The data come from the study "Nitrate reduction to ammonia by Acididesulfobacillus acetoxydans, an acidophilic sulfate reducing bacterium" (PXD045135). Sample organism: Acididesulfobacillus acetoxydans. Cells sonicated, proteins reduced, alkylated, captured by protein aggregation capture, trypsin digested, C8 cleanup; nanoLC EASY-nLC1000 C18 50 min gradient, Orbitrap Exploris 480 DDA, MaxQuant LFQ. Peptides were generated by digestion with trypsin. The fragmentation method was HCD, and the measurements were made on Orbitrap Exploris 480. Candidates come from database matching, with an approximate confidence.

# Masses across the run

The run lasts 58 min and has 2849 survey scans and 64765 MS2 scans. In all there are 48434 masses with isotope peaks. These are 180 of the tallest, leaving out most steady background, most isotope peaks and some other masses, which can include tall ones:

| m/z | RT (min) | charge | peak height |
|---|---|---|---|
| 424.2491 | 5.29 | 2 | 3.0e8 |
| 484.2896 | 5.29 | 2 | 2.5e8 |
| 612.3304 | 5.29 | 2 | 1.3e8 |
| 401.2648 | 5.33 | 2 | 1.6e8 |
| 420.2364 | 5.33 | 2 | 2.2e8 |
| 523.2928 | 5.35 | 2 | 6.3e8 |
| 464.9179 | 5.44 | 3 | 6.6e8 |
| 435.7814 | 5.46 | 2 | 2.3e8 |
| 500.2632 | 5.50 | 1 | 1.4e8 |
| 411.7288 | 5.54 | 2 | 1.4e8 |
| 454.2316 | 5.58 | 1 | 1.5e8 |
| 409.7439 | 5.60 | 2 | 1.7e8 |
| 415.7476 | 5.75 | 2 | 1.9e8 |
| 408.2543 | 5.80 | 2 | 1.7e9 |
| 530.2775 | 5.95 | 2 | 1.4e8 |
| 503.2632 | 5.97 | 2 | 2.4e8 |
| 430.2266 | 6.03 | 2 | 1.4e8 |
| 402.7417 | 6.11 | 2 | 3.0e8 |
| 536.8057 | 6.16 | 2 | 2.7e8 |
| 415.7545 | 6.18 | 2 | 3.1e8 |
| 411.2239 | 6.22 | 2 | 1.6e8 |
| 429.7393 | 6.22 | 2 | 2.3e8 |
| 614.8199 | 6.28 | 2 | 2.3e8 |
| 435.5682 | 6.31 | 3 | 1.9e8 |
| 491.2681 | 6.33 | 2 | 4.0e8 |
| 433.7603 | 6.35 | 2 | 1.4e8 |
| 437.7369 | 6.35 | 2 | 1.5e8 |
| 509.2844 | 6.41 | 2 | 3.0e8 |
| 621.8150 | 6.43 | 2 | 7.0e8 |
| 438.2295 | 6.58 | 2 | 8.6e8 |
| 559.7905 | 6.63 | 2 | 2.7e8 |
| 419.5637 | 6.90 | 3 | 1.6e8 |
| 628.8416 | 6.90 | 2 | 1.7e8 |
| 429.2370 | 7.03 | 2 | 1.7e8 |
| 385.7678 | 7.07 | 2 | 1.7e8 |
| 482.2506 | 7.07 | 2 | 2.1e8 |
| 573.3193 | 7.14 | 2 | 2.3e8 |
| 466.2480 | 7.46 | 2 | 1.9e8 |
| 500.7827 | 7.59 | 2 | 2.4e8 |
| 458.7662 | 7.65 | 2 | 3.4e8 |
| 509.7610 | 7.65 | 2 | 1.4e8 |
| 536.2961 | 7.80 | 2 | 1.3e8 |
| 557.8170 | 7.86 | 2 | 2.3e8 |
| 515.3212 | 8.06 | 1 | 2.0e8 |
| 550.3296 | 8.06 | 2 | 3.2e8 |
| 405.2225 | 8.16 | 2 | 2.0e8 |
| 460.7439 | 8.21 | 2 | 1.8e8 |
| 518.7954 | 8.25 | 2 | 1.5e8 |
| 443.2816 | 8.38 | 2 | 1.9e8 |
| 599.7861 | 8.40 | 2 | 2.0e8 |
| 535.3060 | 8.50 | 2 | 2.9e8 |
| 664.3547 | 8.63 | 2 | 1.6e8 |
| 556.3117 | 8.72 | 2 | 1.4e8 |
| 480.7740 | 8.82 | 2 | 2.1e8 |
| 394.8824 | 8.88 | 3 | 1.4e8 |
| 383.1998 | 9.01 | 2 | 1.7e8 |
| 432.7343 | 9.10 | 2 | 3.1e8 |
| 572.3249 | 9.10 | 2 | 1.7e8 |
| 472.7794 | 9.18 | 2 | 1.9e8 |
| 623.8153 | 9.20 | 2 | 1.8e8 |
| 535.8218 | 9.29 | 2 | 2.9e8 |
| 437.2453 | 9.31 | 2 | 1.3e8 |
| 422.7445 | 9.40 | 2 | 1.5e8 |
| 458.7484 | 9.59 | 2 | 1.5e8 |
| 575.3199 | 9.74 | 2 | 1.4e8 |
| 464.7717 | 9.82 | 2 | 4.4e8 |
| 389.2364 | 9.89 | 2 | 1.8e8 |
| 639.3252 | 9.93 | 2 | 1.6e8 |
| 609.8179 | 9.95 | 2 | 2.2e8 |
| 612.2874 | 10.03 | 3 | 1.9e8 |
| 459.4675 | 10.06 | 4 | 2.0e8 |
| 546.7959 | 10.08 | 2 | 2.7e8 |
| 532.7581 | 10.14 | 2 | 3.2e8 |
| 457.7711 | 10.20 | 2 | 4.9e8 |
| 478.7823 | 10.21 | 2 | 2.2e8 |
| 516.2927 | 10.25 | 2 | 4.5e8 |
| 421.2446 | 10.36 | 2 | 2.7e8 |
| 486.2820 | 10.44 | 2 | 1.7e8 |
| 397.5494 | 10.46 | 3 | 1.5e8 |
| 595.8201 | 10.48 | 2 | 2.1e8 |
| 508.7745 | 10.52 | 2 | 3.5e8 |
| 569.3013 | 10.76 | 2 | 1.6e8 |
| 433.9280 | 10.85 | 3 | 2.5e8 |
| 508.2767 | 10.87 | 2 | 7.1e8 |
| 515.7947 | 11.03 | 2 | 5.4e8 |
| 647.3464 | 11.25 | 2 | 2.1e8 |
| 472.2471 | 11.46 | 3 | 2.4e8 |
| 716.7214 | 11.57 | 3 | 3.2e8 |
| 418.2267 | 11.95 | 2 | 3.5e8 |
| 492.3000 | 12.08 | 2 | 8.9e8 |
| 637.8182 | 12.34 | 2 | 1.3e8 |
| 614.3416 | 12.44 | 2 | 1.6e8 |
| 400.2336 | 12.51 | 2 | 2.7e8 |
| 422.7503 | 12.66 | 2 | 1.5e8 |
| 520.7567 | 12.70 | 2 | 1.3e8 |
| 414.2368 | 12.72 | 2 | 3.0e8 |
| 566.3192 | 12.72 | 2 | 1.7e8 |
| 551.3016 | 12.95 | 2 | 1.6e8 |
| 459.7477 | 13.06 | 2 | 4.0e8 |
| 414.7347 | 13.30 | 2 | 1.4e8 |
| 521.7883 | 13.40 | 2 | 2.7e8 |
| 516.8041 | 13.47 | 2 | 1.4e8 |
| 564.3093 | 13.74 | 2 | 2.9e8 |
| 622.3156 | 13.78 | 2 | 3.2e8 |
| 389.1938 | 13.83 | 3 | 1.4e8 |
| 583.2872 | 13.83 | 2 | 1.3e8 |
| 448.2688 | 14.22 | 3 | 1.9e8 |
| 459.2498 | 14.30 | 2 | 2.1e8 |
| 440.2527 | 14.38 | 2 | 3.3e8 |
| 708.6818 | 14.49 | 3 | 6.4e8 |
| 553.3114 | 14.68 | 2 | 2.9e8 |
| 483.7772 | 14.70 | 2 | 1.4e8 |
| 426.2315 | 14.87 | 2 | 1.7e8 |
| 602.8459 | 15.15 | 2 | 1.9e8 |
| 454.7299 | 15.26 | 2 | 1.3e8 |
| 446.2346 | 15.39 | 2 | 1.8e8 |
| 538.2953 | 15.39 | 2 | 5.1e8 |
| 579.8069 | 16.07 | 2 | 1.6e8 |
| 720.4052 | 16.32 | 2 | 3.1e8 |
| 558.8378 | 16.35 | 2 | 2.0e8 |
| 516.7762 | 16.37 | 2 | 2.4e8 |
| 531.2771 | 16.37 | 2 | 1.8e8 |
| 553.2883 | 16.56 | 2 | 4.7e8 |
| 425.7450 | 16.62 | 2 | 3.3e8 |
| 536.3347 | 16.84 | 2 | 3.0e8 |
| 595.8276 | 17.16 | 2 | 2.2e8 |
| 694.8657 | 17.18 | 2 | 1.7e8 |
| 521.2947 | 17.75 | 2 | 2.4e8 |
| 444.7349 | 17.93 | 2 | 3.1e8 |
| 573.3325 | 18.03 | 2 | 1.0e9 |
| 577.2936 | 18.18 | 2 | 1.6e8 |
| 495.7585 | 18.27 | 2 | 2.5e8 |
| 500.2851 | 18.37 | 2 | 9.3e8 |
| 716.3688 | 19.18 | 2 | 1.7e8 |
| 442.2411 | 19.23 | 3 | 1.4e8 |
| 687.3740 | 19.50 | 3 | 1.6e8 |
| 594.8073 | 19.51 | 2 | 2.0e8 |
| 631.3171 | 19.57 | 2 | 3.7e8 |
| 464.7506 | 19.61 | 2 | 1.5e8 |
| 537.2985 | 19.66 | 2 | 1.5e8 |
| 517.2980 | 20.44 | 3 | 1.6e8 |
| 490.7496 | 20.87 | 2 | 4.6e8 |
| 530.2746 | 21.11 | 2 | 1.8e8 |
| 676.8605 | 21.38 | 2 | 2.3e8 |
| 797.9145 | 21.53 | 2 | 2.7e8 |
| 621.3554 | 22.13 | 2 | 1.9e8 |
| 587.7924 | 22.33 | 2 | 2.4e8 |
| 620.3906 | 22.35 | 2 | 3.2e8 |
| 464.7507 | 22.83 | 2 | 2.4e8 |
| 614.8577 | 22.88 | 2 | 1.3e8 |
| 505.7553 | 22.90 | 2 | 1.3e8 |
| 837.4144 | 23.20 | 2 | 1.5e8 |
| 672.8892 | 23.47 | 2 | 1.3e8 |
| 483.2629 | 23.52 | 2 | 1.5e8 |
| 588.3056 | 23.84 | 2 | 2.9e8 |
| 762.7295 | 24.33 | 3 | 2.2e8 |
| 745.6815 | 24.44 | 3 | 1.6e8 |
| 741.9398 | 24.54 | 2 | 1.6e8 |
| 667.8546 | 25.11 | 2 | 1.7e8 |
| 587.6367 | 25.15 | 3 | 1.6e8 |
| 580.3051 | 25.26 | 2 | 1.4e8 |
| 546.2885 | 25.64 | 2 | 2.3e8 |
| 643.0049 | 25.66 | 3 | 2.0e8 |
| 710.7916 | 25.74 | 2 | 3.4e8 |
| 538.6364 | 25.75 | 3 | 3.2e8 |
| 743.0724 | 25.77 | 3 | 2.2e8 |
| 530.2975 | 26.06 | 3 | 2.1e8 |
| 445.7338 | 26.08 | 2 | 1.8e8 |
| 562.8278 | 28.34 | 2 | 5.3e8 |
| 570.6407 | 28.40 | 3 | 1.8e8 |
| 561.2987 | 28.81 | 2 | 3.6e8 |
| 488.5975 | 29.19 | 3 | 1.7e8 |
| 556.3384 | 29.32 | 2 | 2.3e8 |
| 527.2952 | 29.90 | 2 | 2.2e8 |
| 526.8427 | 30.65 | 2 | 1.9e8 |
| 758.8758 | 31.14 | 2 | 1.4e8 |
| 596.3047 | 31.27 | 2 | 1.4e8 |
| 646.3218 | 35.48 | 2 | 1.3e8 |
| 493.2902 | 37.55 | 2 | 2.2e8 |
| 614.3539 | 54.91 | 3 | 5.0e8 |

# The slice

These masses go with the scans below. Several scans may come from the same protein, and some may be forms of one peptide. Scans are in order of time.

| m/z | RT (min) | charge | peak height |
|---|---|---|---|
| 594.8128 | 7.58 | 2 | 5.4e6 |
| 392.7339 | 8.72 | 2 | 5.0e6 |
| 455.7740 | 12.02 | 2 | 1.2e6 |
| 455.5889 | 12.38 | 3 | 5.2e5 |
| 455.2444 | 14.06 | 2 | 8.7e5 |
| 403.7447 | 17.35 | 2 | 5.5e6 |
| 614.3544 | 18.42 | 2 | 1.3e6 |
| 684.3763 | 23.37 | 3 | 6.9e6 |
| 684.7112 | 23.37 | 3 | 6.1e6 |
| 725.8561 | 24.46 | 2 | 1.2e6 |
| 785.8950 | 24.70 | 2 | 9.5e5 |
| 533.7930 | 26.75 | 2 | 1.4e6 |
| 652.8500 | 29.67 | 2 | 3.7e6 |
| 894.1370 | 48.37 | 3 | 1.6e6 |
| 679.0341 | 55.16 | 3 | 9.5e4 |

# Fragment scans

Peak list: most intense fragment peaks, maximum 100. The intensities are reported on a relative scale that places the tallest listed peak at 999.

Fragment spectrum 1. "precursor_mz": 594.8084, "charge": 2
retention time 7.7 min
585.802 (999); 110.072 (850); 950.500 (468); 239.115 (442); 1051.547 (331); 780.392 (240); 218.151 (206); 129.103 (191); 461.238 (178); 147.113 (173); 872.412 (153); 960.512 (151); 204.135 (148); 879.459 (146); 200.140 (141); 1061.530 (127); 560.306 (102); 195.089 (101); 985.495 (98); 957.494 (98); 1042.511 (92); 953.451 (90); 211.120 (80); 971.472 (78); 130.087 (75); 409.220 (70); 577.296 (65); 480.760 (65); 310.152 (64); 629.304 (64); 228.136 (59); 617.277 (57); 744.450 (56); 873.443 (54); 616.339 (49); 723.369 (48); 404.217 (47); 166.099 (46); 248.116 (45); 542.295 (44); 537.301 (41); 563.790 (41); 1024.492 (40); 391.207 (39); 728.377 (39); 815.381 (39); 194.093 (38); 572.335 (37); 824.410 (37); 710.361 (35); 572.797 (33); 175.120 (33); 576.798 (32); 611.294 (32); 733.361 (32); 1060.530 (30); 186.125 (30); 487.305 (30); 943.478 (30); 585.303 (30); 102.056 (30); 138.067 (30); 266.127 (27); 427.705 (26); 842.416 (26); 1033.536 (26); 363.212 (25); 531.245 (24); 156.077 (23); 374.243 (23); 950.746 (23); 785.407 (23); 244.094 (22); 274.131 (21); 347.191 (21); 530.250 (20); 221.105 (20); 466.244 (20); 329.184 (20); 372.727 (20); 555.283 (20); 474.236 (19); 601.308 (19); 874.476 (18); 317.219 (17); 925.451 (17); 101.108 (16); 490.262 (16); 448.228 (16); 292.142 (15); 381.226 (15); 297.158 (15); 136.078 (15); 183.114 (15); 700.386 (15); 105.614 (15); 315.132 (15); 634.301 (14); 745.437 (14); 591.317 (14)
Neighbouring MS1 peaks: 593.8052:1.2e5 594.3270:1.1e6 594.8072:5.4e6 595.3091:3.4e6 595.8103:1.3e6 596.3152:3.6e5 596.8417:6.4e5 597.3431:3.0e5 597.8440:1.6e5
Identified fragments: y(1)+ = 147.113, y(2)+ = 218.151, y(3)+ = 347.191, y(4)+ = 404.217, y(5)+ = 461.238, y(6)+ = 560.306, y(7)+ = 723.369, y(8)+ = 780.392, y(9)+ = 879.459, y(10)+ = 950.500, y(11)+ = 1051.547, b(2)+ = 239.115, b(3)+ = 310.152, b(4)+ = 409.220, b(5)+ = 466.244, b(6)+ = 629.304, b(7)+ = 728.377, b(8)+ = 785.407, b(9)+ = 842.416, b(10)+ = 971.472, b(11)+ = 1042.511, y(1)-H2O+ = 129.103, y(1)-NH3+ = 130.087, y(2)-H2O+ = 200.140, y(3)-H2O+ = 329.184, y(6)-H2O+ = 542.295, y(11)-H2O+ = 1033.536, b(2)-H2O+ = 221.105, b(3)-H2O+ = 292.142, b(4)-H2O+ = 391.207, b(5)-H2O+ = 448.228, b(6)-H2O+ = 611.294, b(7)-H2O+ = 710.361, b(9)-H2O+ = 824.410, b(10)-H2O+ = 953.451, b(11)-H2O+ = 1024.492, a(2)+ = 211.120, a(4)+ = 381.226, a(6)+ = 601.308, precursor-H2O++ = 585.802, int(AVG) = 228.136, int(GGE) = 244.094, int(GGEA) = 315.132, imm K = 101.108, imm E = 102.056, imm H = 110.072, imm Y = 136.078
Peptide: HTAVGYVGGEAK (confidence 99%)
Another precursor seems to contribute: RQNMSPTGIGK (2+, m/z 594.81): y(2)+ = 204.135, y(3)+ = 317.219, y(4)+ = 374.243, b(4)+ = 530.250, b(7)+ = 815.381, b(8)+ = 872.412, b(9)+ = 985.495

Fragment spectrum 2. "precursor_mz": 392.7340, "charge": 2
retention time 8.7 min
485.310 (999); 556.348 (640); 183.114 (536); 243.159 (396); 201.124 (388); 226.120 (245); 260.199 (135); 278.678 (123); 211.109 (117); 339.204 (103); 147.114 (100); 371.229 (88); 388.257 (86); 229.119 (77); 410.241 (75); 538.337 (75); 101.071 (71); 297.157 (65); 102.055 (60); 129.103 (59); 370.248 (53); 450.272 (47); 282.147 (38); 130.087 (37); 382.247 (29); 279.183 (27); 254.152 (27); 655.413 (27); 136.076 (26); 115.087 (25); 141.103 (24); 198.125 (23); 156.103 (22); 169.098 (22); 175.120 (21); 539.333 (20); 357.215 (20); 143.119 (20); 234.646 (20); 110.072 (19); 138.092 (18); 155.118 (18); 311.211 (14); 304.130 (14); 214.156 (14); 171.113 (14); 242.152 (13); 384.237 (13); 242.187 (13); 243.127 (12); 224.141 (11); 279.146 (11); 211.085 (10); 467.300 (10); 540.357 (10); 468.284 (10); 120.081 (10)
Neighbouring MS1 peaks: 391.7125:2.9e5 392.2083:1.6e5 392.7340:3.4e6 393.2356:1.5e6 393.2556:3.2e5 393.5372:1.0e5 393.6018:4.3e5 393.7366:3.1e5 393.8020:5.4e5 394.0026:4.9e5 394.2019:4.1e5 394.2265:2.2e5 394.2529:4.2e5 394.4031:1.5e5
Identified fragments: y(1)+ = 147.114, y(2)+ = 260.199, y(3)+ = 388.257, y(4)+ = 485.310, y(4)++ = 243.159, y(5)+ = 556.348, y(5)++ = 278.678, y(6)+ = 655.413, b(2)+ = 229.119, y(1)-H2O+ = 129.103, y(1)-NH3+ = 130.087, y(2)-H2O+ = 242.187, y(3)-H2O+ = 370.248, y(3)-NH3+ = 371.229, y(4)-H2O+ = 467.300, y(4)-NH3+ = 468.284, y(4)-NH3++ = 234.646, b(2)-H2O+ = 211.109, b(3)-H2O+ = 282.147, a(1)+ = 102.055, a(2)+ = 201.124, int(AP-CO) = 141.103, int(VA-CO) = 143.119, int(AP) = 169.098, int(VA) = 171.113, int(PQ-CO) = 198.125, int(QI-CO) = 214.156, int(PQ) = 226.120, int(QI) = 242.152, int(APQ) = 297.157, int(PQI) = 339.204, int(APQI) = 410.241, imm Q = 101.071
Peptide: EVAPQIK (confidence 99%)

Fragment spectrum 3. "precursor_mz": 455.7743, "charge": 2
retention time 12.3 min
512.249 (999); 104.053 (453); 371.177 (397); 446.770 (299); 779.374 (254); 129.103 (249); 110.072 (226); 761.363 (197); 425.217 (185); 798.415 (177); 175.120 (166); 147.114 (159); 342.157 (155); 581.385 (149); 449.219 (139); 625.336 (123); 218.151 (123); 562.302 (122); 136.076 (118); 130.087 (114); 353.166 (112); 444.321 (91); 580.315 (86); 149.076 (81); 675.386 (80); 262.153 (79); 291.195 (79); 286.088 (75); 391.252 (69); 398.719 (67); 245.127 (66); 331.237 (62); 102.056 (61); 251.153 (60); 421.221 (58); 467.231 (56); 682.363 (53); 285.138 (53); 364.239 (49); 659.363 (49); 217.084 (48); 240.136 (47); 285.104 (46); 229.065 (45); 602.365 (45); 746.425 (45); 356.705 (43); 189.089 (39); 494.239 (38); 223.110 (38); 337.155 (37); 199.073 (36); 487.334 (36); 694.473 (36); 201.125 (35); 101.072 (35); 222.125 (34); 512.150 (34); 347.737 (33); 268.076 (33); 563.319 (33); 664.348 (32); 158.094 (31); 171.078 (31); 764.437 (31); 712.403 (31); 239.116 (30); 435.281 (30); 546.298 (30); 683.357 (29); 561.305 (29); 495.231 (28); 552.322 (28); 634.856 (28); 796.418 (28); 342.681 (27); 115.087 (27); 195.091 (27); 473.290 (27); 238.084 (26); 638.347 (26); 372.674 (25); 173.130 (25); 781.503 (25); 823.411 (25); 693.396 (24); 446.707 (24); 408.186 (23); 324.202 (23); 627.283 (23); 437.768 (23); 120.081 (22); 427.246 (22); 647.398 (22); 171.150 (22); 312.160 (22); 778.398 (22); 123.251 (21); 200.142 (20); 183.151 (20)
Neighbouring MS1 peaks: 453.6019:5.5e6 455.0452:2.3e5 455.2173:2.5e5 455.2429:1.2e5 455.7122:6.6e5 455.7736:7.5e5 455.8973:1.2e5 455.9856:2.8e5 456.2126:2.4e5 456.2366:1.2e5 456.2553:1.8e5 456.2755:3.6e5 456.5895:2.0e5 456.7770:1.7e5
Identified fragments: y(1)+ = 147.114, y(2)+ = 218.151, y(3)+ = 331.237, y(4)+ = 444.321, y(5)+ = 581.385, y(5)++ = 291.195, y(6)+ = 694.473, y(6)++ = 347.737, y(7)+ = 781.503, y(7)++ = 391.252, b(2)+ = 217.084, b(4)+ = 467.231, b(5)+ = 580.315, b(6)+ = 693.396, b(7)+ = 764.437, y(1)-H2O+ = 129.103, y(1)-NH3+ = 130.087, y(2)-H2O+ = 200.142, y(2)-NH3+ = 201.125, b(2)-H2O+ = 199.073, b(3)-H2O+ = 312.160, b(4)-H2O+ = 449.219, b(5)-H2O+ = 562.302, b(6)-H2O+ = 675.386, b(7)-H2O+ = 746.425, a(1)+ = 102.056, a(2)+ = 189.089, a(5)+ = 552.322, precursor-H2O++ = 446.770, int(IHL) = 364.239, imm H = 110.072
Peptide: ESIHLIAK (confidence 99%)

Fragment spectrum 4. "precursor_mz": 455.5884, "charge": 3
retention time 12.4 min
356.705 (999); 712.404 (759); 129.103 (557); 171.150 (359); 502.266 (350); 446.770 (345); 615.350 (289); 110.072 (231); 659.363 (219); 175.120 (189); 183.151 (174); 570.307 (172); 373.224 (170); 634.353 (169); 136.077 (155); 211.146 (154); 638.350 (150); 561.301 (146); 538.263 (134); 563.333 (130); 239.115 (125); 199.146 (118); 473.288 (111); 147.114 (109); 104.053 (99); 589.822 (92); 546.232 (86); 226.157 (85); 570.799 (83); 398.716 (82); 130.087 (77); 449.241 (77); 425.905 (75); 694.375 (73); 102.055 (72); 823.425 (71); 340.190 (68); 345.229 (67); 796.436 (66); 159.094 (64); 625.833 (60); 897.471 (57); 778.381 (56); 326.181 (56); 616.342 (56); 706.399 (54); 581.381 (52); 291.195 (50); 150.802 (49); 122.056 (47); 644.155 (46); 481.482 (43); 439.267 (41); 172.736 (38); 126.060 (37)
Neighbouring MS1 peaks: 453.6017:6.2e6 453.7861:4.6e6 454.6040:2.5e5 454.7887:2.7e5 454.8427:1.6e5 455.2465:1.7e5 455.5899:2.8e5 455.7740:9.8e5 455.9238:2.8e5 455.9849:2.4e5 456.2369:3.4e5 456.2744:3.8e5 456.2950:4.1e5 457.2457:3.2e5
Identified fragments: y(1)+ = 175.120, y(3)+ = 345.229, y(4)+ = 473.288, y(5)+ = 659.363, y(6)+ = 796.436, y(6)++ = 398.716, y(7)+ = 897.471, y(7)++ = 449.241, y(9)++ = 570.307, y(10)++ = 634.353, b(2)+ = 226.157, b(6)+ = 706.399, y(9)-H2O++ = 561.301, y(10)-NH3++ = 625.833, b(8)-NH3++ = 502.266, imm E = 102.055, imm H = 110.072, imm W = 159.094
Peptide: PKELTHWQVAR (confidence 99%)

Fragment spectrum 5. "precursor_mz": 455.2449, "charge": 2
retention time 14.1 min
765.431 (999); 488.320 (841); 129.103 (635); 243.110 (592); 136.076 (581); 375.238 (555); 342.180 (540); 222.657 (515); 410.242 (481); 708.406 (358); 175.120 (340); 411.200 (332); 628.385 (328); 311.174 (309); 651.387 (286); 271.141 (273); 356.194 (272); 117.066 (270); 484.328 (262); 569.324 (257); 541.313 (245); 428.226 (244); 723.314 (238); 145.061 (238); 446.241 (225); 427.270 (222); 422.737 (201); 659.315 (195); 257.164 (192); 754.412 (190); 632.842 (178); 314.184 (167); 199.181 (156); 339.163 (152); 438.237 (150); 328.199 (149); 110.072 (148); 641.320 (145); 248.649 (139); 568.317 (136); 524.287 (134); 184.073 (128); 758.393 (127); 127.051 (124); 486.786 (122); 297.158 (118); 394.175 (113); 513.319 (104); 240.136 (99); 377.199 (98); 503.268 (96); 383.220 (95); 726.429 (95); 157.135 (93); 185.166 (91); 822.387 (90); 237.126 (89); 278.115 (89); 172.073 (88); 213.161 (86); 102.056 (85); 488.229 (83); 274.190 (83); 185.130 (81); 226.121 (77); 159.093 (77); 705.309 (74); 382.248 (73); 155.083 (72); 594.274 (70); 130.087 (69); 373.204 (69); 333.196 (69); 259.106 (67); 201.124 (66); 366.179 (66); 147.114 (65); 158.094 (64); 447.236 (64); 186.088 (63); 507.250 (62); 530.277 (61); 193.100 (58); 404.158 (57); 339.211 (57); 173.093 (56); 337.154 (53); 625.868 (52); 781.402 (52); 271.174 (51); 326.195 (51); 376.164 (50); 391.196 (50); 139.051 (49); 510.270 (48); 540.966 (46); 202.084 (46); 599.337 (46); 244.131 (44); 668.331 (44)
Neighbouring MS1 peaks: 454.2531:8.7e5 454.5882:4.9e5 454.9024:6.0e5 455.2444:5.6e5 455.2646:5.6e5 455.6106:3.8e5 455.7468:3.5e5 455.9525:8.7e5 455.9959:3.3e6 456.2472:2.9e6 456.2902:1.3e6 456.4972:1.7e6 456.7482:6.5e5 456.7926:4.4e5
Identified fragments: y(1)+ = 175.120, y(2)+ = 274.190, y(3)+ = 375.238, y(4)+ = 488.320, y(5)+ = 651.387, y(5)++ = 326.195, y(6)+ = 708.406, y(7)+ = 765.431, y(7)++ = 383.220, b(2)+ = 145.061, b(3)+ = 202.084, b(4)+ = 259.106, y(1)-NH3+ = 158.094, y(2)-NH3+ = 257.164, b(2)-H2O+ = 127.051, b(3)-H2O+ = 184.073, b(5)-H2O+ = 404.158, a(2)+ = 117.066, precursor-H2O++ = 446.241, int(GGY) = 278.115, imm Y = 136.076
Peptide: GSGGYLTVR (confidence 99%)
Another precursor seems to contribute: KGQNIVEM[Oxidation]NWK (3+, m/z 454.90): y(1)+ = 147.114, b(3)+ = 314.184, y(2)+ = 333.196, b(4)+ = 428.226, y(3)+ = 447.236, b(5)+ = 541.313, y(4)+ = 594.274, y(5)+ = 723.314, y(6)+ = 822.387

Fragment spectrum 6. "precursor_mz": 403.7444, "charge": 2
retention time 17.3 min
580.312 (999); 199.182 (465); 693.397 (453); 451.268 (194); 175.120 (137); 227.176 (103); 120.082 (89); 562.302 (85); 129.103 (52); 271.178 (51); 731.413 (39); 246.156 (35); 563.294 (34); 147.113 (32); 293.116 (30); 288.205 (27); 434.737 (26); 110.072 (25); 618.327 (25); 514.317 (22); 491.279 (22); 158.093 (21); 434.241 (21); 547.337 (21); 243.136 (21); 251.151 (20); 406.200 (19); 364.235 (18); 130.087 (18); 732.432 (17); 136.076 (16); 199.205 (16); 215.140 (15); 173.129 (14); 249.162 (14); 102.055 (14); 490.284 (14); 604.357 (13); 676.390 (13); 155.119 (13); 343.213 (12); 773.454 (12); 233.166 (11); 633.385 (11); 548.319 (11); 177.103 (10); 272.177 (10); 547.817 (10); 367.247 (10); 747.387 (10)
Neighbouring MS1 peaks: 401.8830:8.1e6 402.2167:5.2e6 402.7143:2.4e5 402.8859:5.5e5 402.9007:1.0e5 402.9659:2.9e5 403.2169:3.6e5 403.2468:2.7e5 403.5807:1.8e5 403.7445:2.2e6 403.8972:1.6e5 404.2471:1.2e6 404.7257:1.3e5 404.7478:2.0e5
Identified fragments: y(1)+ = 147.113, y(5)+ = 580.312, y(6)+ = 693.397, b(2)+ = 227.176, y(1)-H2O+ = 129.103, y(1)-NH3+ = 130.087, y(4)-H2O+ = 434.241, y(5)-H2O+ = 562.302, a(2)+ = 199.182, imm F = 120.082
Peptide: LLQSAFK (confidence 65%)

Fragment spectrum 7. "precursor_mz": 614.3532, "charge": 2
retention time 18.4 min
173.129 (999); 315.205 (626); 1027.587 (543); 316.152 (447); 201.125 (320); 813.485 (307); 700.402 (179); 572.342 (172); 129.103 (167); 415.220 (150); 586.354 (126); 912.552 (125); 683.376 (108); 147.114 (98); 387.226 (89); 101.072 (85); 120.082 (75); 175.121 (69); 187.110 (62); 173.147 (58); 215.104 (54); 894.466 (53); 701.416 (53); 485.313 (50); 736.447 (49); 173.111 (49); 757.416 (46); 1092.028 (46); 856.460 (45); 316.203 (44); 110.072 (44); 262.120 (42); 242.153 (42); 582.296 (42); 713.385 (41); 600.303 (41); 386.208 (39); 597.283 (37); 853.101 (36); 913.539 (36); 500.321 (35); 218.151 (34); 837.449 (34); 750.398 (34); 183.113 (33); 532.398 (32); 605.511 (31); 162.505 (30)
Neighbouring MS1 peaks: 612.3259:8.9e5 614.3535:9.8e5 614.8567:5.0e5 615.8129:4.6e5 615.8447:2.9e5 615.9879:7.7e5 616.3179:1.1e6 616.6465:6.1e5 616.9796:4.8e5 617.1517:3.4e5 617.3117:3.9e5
Identified fragments: y(1)+ = 147.114, y(2)+ = 218.151, y(3)+ = 315.205, y(5)+ = 485.313, y(6)+ = 572.342, y(7)+ = 700.402, y(8)+ = 813.485, y(9)+ = 912.552, y(10)+ = 1027.587, b(2)+ = 201.125, b(3)+ = 316.152, b(4)+ = 415.220, y(1)-H2O+ = 129.103, y(7)-NH3+ = 683.376, b(2)-H2O+ = 183.113, a(2)+ = 173.129, a(4)+ = 387.226, int(VD-CO) = 187.110, int(VD) = 215.104, int(IQ) = 242.153, int(IQSG) = 386.208, imm Q = 101.072
Peptide: TVDVIQSGIPAK (confidence 99%)

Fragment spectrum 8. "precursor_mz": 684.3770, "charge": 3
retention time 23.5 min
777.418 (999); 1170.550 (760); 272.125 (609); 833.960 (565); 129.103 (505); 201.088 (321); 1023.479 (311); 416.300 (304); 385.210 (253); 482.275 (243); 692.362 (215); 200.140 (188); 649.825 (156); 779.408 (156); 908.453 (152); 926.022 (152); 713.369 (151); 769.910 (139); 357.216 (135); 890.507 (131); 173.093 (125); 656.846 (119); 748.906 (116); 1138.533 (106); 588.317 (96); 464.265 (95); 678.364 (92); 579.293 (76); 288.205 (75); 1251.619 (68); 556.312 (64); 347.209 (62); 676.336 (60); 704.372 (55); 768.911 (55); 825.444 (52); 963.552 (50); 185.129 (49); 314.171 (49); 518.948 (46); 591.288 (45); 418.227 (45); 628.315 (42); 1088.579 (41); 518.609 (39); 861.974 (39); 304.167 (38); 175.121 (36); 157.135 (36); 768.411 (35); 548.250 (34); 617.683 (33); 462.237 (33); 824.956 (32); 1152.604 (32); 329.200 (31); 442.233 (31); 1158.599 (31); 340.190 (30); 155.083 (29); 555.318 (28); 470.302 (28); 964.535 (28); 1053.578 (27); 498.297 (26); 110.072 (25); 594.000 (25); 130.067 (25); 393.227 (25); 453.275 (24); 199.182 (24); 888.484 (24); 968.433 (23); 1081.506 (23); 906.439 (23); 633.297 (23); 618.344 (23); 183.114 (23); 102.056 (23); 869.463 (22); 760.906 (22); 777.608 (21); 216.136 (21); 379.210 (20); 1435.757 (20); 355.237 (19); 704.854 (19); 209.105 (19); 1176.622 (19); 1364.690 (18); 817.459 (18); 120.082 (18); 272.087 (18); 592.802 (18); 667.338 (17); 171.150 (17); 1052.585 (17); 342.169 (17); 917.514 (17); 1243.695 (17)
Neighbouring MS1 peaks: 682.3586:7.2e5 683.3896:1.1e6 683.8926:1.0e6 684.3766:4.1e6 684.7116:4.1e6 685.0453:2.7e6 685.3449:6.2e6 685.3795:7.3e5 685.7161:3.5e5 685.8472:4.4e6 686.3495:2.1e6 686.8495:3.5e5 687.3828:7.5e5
Identified fragments: y(3)+ = 416.300, y(7)+ = 963.552, y(7)++ = 482.275, y(9)++ = 588.317, y(10)++ = 656.846, y(11)++ = 692.362, y(12)++ = 748.906, y(13)++ = 777.418, y(14)++ = 833.960, y(15)++ = 890.507, y(15)+++ = 594.000, y(16)++ = 926.022, y(16)+++ = 617.683, b(2)+ = 201.088, b(3)+ = 272.125, b(4)+ = 385.210, b(5)+ = 498.297, b(6)+ = 555.318, b(11)+ = 1088.579, b(14)++ = 760.906, y(1)-H2O+ = 129.103, y(3)-NH3++ = 200.140, y(9)-NH3+ = 1158.599, y(13)-H2O++ = 768.411, y(13)-NH3++ = 768.911, y(14)-H2O++ = 824.956, y(14)-NH3++ = 825.444, y(16)-NH3++ = 917.514, a(2)+ = 173.093, a(4)+ = 357.216, a(5)+ = 470.302, int(AL-CO) = 157.135, int(AL) = 185.129, int(AH) = 209.105, int(EAL) = 314.171, int(ALIG) = 355.237, int(GIAH) = 379.210, int(DFRE) = 548.250, imm E = 102.056, imm H = 110.072, imm F = 120.082
Peptide: AEALIGIAHPDFREDLRK (confidence 99%)
Another precursor seems to contribute: AKFDETVDAAFR (2+, m/z 685.34): y(1)+ = 175.121, b(3)+ = 347.209, y(3)+ = 393.227, b(4)+ = 462.237, y(4)+ = 464.265, y(5)+ = 579.293, y(6)+ = 678.364, y(7)+ = 779.408, y(8)+ = 908.453, y(9)+ = 1023.479, y(10)+ = 1170.550

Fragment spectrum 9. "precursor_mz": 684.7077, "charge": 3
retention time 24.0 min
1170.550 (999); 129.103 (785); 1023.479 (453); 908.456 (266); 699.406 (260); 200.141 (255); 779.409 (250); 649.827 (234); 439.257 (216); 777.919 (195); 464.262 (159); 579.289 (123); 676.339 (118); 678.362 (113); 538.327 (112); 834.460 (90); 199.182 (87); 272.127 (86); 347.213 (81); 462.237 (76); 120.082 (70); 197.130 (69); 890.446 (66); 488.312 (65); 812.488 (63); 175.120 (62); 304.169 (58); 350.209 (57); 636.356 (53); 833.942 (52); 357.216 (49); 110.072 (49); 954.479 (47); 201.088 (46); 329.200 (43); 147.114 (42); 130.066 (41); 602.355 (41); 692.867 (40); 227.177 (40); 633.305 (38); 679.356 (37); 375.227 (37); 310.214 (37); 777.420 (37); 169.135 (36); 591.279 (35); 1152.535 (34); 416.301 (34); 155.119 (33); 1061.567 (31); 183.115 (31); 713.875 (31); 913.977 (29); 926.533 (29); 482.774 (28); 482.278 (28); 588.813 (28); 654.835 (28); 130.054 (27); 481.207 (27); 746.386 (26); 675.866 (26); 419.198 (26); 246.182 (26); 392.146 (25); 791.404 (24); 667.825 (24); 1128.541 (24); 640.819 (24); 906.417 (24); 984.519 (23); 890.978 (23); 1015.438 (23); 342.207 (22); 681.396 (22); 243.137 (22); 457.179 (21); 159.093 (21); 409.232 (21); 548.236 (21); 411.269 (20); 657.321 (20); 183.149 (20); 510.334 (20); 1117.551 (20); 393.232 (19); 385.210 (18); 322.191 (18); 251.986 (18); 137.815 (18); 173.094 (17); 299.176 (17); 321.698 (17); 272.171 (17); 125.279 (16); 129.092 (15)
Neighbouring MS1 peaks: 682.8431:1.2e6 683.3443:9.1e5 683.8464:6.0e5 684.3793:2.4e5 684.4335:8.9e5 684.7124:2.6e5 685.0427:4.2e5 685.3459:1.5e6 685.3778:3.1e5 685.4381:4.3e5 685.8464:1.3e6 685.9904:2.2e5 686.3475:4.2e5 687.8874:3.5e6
Identified fragments: none
Peptide: unassigned

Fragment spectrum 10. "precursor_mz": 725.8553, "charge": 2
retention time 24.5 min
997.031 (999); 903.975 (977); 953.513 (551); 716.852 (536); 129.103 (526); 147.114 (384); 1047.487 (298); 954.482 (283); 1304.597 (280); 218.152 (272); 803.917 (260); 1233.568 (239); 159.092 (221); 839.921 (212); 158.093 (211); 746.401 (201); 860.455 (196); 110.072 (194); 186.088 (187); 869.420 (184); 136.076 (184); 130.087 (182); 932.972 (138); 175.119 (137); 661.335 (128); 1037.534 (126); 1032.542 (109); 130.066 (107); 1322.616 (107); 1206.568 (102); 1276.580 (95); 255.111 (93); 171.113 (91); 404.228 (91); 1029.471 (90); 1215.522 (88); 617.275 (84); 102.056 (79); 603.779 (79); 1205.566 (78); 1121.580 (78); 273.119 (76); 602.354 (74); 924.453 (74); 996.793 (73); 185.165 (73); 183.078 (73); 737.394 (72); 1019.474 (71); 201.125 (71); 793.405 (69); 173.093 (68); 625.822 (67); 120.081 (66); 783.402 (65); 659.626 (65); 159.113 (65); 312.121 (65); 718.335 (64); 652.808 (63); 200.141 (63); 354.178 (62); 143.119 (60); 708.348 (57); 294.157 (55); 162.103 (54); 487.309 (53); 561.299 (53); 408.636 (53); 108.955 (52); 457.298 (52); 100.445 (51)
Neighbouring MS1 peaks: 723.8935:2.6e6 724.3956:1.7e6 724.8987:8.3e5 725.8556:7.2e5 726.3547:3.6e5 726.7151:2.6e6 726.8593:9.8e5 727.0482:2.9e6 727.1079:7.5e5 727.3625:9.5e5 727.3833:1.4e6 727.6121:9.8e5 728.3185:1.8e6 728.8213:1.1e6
Identified fragments: y(1)+ = 147.114, y(2)+ = 218.152, y(3)+ = 404.228, y(9)+ = 1121.580, y(9)++ = 561.299, y(10)++ = 625.822, y(11)++ = 661.335, b(9)+ = 1047.487, b(10)+ = 1233.568, b(10)++ = 617.275, b(11)+ = 1304.597, b(11)++ = 652.808, y(1)-H2O+ = 129.103, y(1)-NH3+ = 130.087, y(2)-H2O+ = 200.141, y(2)-NH3+ = 201.125, b(2)-H2O+ = 183.078, b(3)-H2O+ = 312.121, b(9)-H2O+ = 1029.471, b(10)-H2O+ = 1215.522, a(1)+ = 102.056, a(2)+ = 173.093, a(10)+ = 1205.566, precursor-H2O++ = 716.852, imm F = 120.081, imm W = 159.092, a(10)+ isotope = 1206.568
Peptide: EAEEDRLGFWAK (confidence 99%)

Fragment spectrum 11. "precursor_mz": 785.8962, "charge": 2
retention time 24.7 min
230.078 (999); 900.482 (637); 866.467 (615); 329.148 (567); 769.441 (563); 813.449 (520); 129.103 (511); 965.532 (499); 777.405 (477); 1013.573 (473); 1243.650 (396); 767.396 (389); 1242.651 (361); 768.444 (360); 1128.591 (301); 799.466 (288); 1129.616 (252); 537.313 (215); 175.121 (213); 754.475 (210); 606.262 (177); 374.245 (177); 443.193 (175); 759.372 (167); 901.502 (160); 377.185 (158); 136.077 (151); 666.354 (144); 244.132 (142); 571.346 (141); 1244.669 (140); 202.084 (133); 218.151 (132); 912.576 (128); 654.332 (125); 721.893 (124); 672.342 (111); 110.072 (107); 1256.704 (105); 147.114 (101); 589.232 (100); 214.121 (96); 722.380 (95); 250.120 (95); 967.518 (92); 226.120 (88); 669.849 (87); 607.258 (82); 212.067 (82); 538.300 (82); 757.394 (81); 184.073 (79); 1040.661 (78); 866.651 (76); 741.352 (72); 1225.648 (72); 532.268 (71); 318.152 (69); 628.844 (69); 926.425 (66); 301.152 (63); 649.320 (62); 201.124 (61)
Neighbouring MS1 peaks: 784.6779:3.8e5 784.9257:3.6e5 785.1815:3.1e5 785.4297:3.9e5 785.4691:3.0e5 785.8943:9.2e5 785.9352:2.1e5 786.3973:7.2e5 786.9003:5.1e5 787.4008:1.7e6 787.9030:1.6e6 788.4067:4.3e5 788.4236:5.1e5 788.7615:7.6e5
Identified fragments: y(1)+ = 147.114, y(2)+ = 218.151, y(4)+ = 374.245, y(5)+ = 537.313, y(6)+ = 666.354, y(7)+ = 767.396, y(8)+ = 866.467, y(9)+ = 965.532, y(10)+ = 1128.591, y(11)+ = 1242.651, b(2)+ = 230.078, b(3)+ = 329.148, b(4)+ = 443.193, b(5)+ = 606.262, y(1)-H2O+ = 129.103, y(2)-NH3+ = 201.124, y(6)-NH3+ = 649.320, b(2)-H2O+ = 212.067, b(5)-NH3+ = 589.232, a(2)+ = 202.084, a(3)+ = 301.152, int(VN) = 214.121, int(VNY) = 377.185, imm Y = 136.077, y(11)+ isotope = 1243.650
Peptide: NDVNYVVTEYGVAK (confidence 99%)
Another precursor seems to contribute: EWDKLSPAIEEVR (2+, m/z 786.41): y(1)+ = 175.121, b(5)+ = 672.342, b(6)+ = 759.372, y(7)+ = 813.449, y(8)+ = 900.482, y(9)+ = 1013.573

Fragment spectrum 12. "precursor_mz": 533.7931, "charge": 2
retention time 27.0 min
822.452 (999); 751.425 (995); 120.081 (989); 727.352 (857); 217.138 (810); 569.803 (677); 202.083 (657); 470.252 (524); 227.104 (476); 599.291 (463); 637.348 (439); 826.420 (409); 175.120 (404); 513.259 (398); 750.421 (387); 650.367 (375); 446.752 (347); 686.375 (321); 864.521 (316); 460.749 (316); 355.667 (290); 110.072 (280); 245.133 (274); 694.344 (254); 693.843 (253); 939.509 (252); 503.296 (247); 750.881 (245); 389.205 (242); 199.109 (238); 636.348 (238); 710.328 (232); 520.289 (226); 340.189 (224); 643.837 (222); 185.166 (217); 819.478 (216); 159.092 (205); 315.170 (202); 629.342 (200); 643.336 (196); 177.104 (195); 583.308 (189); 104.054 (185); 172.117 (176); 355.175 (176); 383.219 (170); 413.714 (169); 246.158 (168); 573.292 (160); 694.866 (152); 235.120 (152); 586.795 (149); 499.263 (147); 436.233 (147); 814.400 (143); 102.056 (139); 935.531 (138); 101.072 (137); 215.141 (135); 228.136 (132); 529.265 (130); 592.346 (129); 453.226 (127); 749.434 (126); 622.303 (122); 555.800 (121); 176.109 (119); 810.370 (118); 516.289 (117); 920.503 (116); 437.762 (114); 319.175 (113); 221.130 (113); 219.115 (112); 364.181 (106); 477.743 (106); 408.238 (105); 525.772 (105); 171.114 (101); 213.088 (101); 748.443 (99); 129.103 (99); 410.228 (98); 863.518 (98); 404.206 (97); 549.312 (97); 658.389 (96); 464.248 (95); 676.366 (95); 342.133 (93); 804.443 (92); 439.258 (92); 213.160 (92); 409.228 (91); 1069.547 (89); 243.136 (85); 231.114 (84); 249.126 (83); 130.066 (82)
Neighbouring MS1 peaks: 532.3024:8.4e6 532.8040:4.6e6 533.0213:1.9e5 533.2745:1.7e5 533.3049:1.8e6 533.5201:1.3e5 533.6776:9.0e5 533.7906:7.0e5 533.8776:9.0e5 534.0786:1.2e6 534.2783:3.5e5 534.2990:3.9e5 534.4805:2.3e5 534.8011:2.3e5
Identified fragments: y(1)+ = 175.120, y(3)+ = 319.175, y(5)+ = 503.296, y(6)+ = 650.367, y(8)+ = 822.452, y(9)+ = 935.531, b(2)+ = 245.133, y(8)-H2O+ = 804.443, a(2)+ = 217.138, imm M = 104.054, imm F = 120.081
Peptide: MLATFALGSR (confidence 99%)
Another precursor seems to contribute: IGAGHLHPHFAFVDPELVQESHAR (5+, m/z 533.68): b(2)+ = 171.114, y(2)+ = 246.158, y(3)+ = 383.219, b(5)+ = 436.233, y(4)+ = 470.252, y(5)+ = 599.291, b(7)+ = 686.375, y(6)+ = 727.352, y(7)+ = 826.420, y(8)+ = 939.509

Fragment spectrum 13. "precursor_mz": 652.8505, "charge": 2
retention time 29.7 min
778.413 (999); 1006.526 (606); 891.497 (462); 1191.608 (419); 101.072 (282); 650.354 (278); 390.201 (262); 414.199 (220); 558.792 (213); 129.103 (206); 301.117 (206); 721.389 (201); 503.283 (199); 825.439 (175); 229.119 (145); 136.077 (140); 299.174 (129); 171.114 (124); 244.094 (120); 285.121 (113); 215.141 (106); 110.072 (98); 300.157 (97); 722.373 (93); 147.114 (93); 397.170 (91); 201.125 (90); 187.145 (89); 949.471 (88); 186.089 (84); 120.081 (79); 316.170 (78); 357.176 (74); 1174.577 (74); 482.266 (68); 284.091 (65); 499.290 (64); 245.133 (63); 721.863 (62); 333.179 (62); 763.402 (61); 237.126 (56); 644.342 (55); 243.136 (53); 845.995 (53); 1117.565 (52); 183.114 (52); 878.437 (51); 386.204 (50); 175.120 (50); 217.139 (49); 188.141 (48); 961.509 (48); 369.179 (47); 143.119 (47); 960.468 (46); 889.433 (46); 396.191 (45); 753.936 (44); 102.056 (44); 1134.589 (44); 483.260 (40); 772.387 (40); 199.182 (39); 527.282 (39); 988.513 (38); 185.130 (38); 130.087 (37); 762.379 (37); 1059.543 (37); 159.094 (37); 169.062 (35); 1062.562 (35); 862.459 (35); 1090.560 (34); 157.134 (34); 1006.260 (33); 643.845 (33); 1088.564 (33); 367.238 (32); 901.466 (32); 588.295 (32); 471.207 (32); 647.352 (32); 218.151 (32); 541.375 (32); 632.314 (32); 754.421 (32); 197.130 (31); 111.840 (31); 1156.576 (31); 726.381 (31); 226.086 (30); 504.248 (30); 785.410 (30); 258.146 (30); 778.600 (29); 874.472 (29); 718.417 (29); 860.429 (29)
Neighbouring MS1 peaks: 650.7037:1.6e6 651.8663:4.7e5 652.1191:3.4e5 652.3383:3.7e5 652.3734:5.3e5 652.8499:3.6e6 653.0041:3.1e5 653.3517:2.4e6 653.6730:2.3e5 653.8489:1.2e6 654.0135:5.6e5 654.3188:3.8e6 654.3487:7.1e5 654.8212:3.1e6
Identified fragments: y(1)+ = 147.114, y(3)+ = 333.179, y(4)+ = 390.201, y(5)+ = 503.283, y(6)+ = 650.354, y(7)+ = 721.389, y(8)+ = 778.413, y(9)+ = 891.497, y(10)+ = 1006.526, y(11)+ = 1134.589, y(12)+ = 1191.608, b(2)+ = 171.114, b(3)+ = 299.174, b(4)+ = 414.199, b(5)+ = 527.282, y(1)-H2O+ = 129.103, y(1)-NH3+ = 130.087, y(2)-H2O+ = 258.146, y(9)-NH3+ = 874.472, y(10)-H2O+ = 988.513, y(11)-NH3+ = 1117.565, y(11)-H2O++ = 558.792, y(12)-NH3+ = 1174.577, b(4)-H2O+ = 396.191, b(4)-NH3+ = 397.170, a(2)+ = 143.119, a(4)+ = 386.204, a(5)+ = 499.290, precursor-H2O++ = 643.845, precursor-NH3++ = 644.342, int(GQ) = 186.089, int(DL-CO) = 201.125, int(DL) = 229.119, int(QD) = 244.094, int(GQD) = 301.117, int(QDL) = 357.176, imm Q = 101.072, imm E = 102.056, imm F = 120.081
Peptide: IGQDLGAFLGGEK (confidence 99%)

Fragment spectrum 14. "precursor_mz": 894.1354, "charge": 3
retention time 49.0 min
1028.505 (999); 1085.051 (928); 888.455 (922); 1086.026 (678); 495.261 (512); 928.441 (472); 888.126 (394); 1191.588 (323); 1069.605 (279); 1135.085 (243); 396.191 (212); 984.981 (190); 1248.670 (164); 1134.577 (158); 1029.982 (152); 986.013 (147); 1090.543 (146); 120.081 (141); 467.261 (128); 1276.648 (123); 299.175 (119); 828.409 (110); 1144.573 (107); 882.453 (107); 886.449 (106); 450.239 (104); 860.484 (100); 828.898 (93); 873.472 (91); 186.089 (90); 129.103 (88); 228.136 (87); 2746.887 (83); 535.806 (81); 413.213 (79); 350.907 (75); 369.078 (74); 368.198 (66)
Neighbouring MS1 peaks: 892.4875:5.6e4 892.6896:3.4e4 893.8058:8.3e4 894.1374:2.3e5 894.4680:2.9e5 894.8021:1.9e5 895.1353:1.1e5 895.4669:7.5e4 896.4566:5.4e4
Identified fragments: y(14)++ = 828.409, y(16)++ = 928.441, y(17)++ = 984.981, y(18)++ = 1028.505, y(19)++ = 1085.051, y(20)++ = 1134.577, y(21)++ = 1191.588, y(23)++ = 1276.648, b(2)+ = 186.089, b(3)+ = 299.175, b(4)+ = 413.213, y(10)-NH3+ = 1144.573, b(4)-NH3+ = 396.191, b(5)-NH3+ = 495.261, precursor-H2O+++ = 888.126, precursor-NH3+++ = 888.455, int(LN) = 228.136, y(20)++ isotope = 1135.085
Peptide: QGLNVISIAEEMAYPYAREEGLAR (confidence 90%)

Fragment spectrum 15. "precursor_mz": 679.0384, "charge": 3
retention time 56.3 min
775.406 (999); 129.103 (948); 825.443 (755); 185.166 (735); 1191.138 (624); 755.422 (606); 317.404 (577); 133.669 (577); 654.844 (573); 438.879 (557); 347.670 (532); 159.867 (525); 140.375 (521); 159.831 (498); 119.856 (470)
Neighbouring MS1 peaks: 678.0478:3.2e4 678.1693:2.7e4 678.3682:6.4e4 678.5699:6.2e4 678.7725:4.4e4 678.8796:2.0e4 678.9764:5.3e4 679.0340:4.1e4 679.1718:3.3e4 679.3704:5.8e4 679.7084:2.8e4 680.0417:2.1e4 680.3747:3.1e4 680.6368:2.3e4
Identified fragments: none
Peptide: unassigned

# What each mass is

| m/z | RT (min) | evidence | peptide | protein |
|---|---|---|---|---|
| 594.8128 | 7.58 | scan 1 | HTAVGYVGGEAK | 4-hydroxy-tetrahydrodipicolinate reductase (A0A8S0WLU3) |
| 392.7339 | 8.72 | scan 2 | EVAPQIK | 4-hydroxy-tetrahydrodipicolinate reductase (A0A8S0WLU3) |
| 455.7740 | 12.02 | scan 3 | ESIHLIAK | 4-hydroxy-tetrahydrodipicolinate reductase (A0A8S0WLU3) |
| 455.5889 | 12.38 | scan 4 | PKELTHWQVAR | Phospholipase C/D (A0A8S0W3V5) |
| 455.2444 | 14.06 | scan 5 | GSGGYLTVR | acsA |
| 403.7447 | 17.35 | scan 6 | LLQSAFK (uncertain) | Phospholipase C/D (A0A8S0W3V5), if the peptide is right |
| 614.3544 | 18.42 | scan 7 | TVDVIQSGIPAK | UPF0750 membrane protein YpjC (A0A8S0WPB3) |
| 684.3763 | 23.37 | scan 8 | AEALIGIAHPDFREDLRK | 4-hydroxybutyrate coenzyme A transferase (A0A8S0Y2A6) |
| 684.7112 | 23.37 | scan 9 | unknown | - |
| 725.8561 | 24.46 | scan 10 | EAEEDRLGFWAK | acsA |
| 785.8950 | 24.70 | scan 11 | NDVNYVVTEYGVAK | 4-hydroxybutyrate coenzyme A transferase (A0A8S0Y2A6) |
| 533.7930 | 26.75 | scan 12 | MLATFALGSR | 4-hydroxybutyrate coenzyme A transferase (A0A8S0Y2A6) |
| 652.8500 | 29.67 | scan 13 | IGQDLGAFLGGEK | 4-hydroxy-tetrahydrodipicolinate reductase (A0A8S0WLU3) |
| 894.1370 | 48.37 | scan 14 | QGLNVISIAEEMAYPYAREEGLAR | 4-hydroxy-tetrahydrodipicolinate reductase (A0A8S0WLU3) |
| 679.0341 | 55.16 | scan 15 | unknown | - |

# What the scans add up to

- Scans 1, 2, 3, 13 and 14: 5 peptides of 4-hydroxy-tetrahydrodipicolinate reductase (DEACI_0846, A0A8S0WLU3). These scans cover residues 42-54, 96-102, 107-130, 216-223 and 262-273 of its 361 residues.
- Scans 5 and 10: 2 peptides of Acetyl-coenzyme A synthetase (acsA, A0A8S0W2W4). These scans cover residues 36-47 and 459-467 of its 647 residues.
- Scans 8, 11 and 12: 3 peptides of 4-hydroxybutyrate coenzyme A transferase (DEACI_1118, A0A8S0Y2A6). These scans cover residues 266-275, 384-397 and 407-424 of its 432 residues.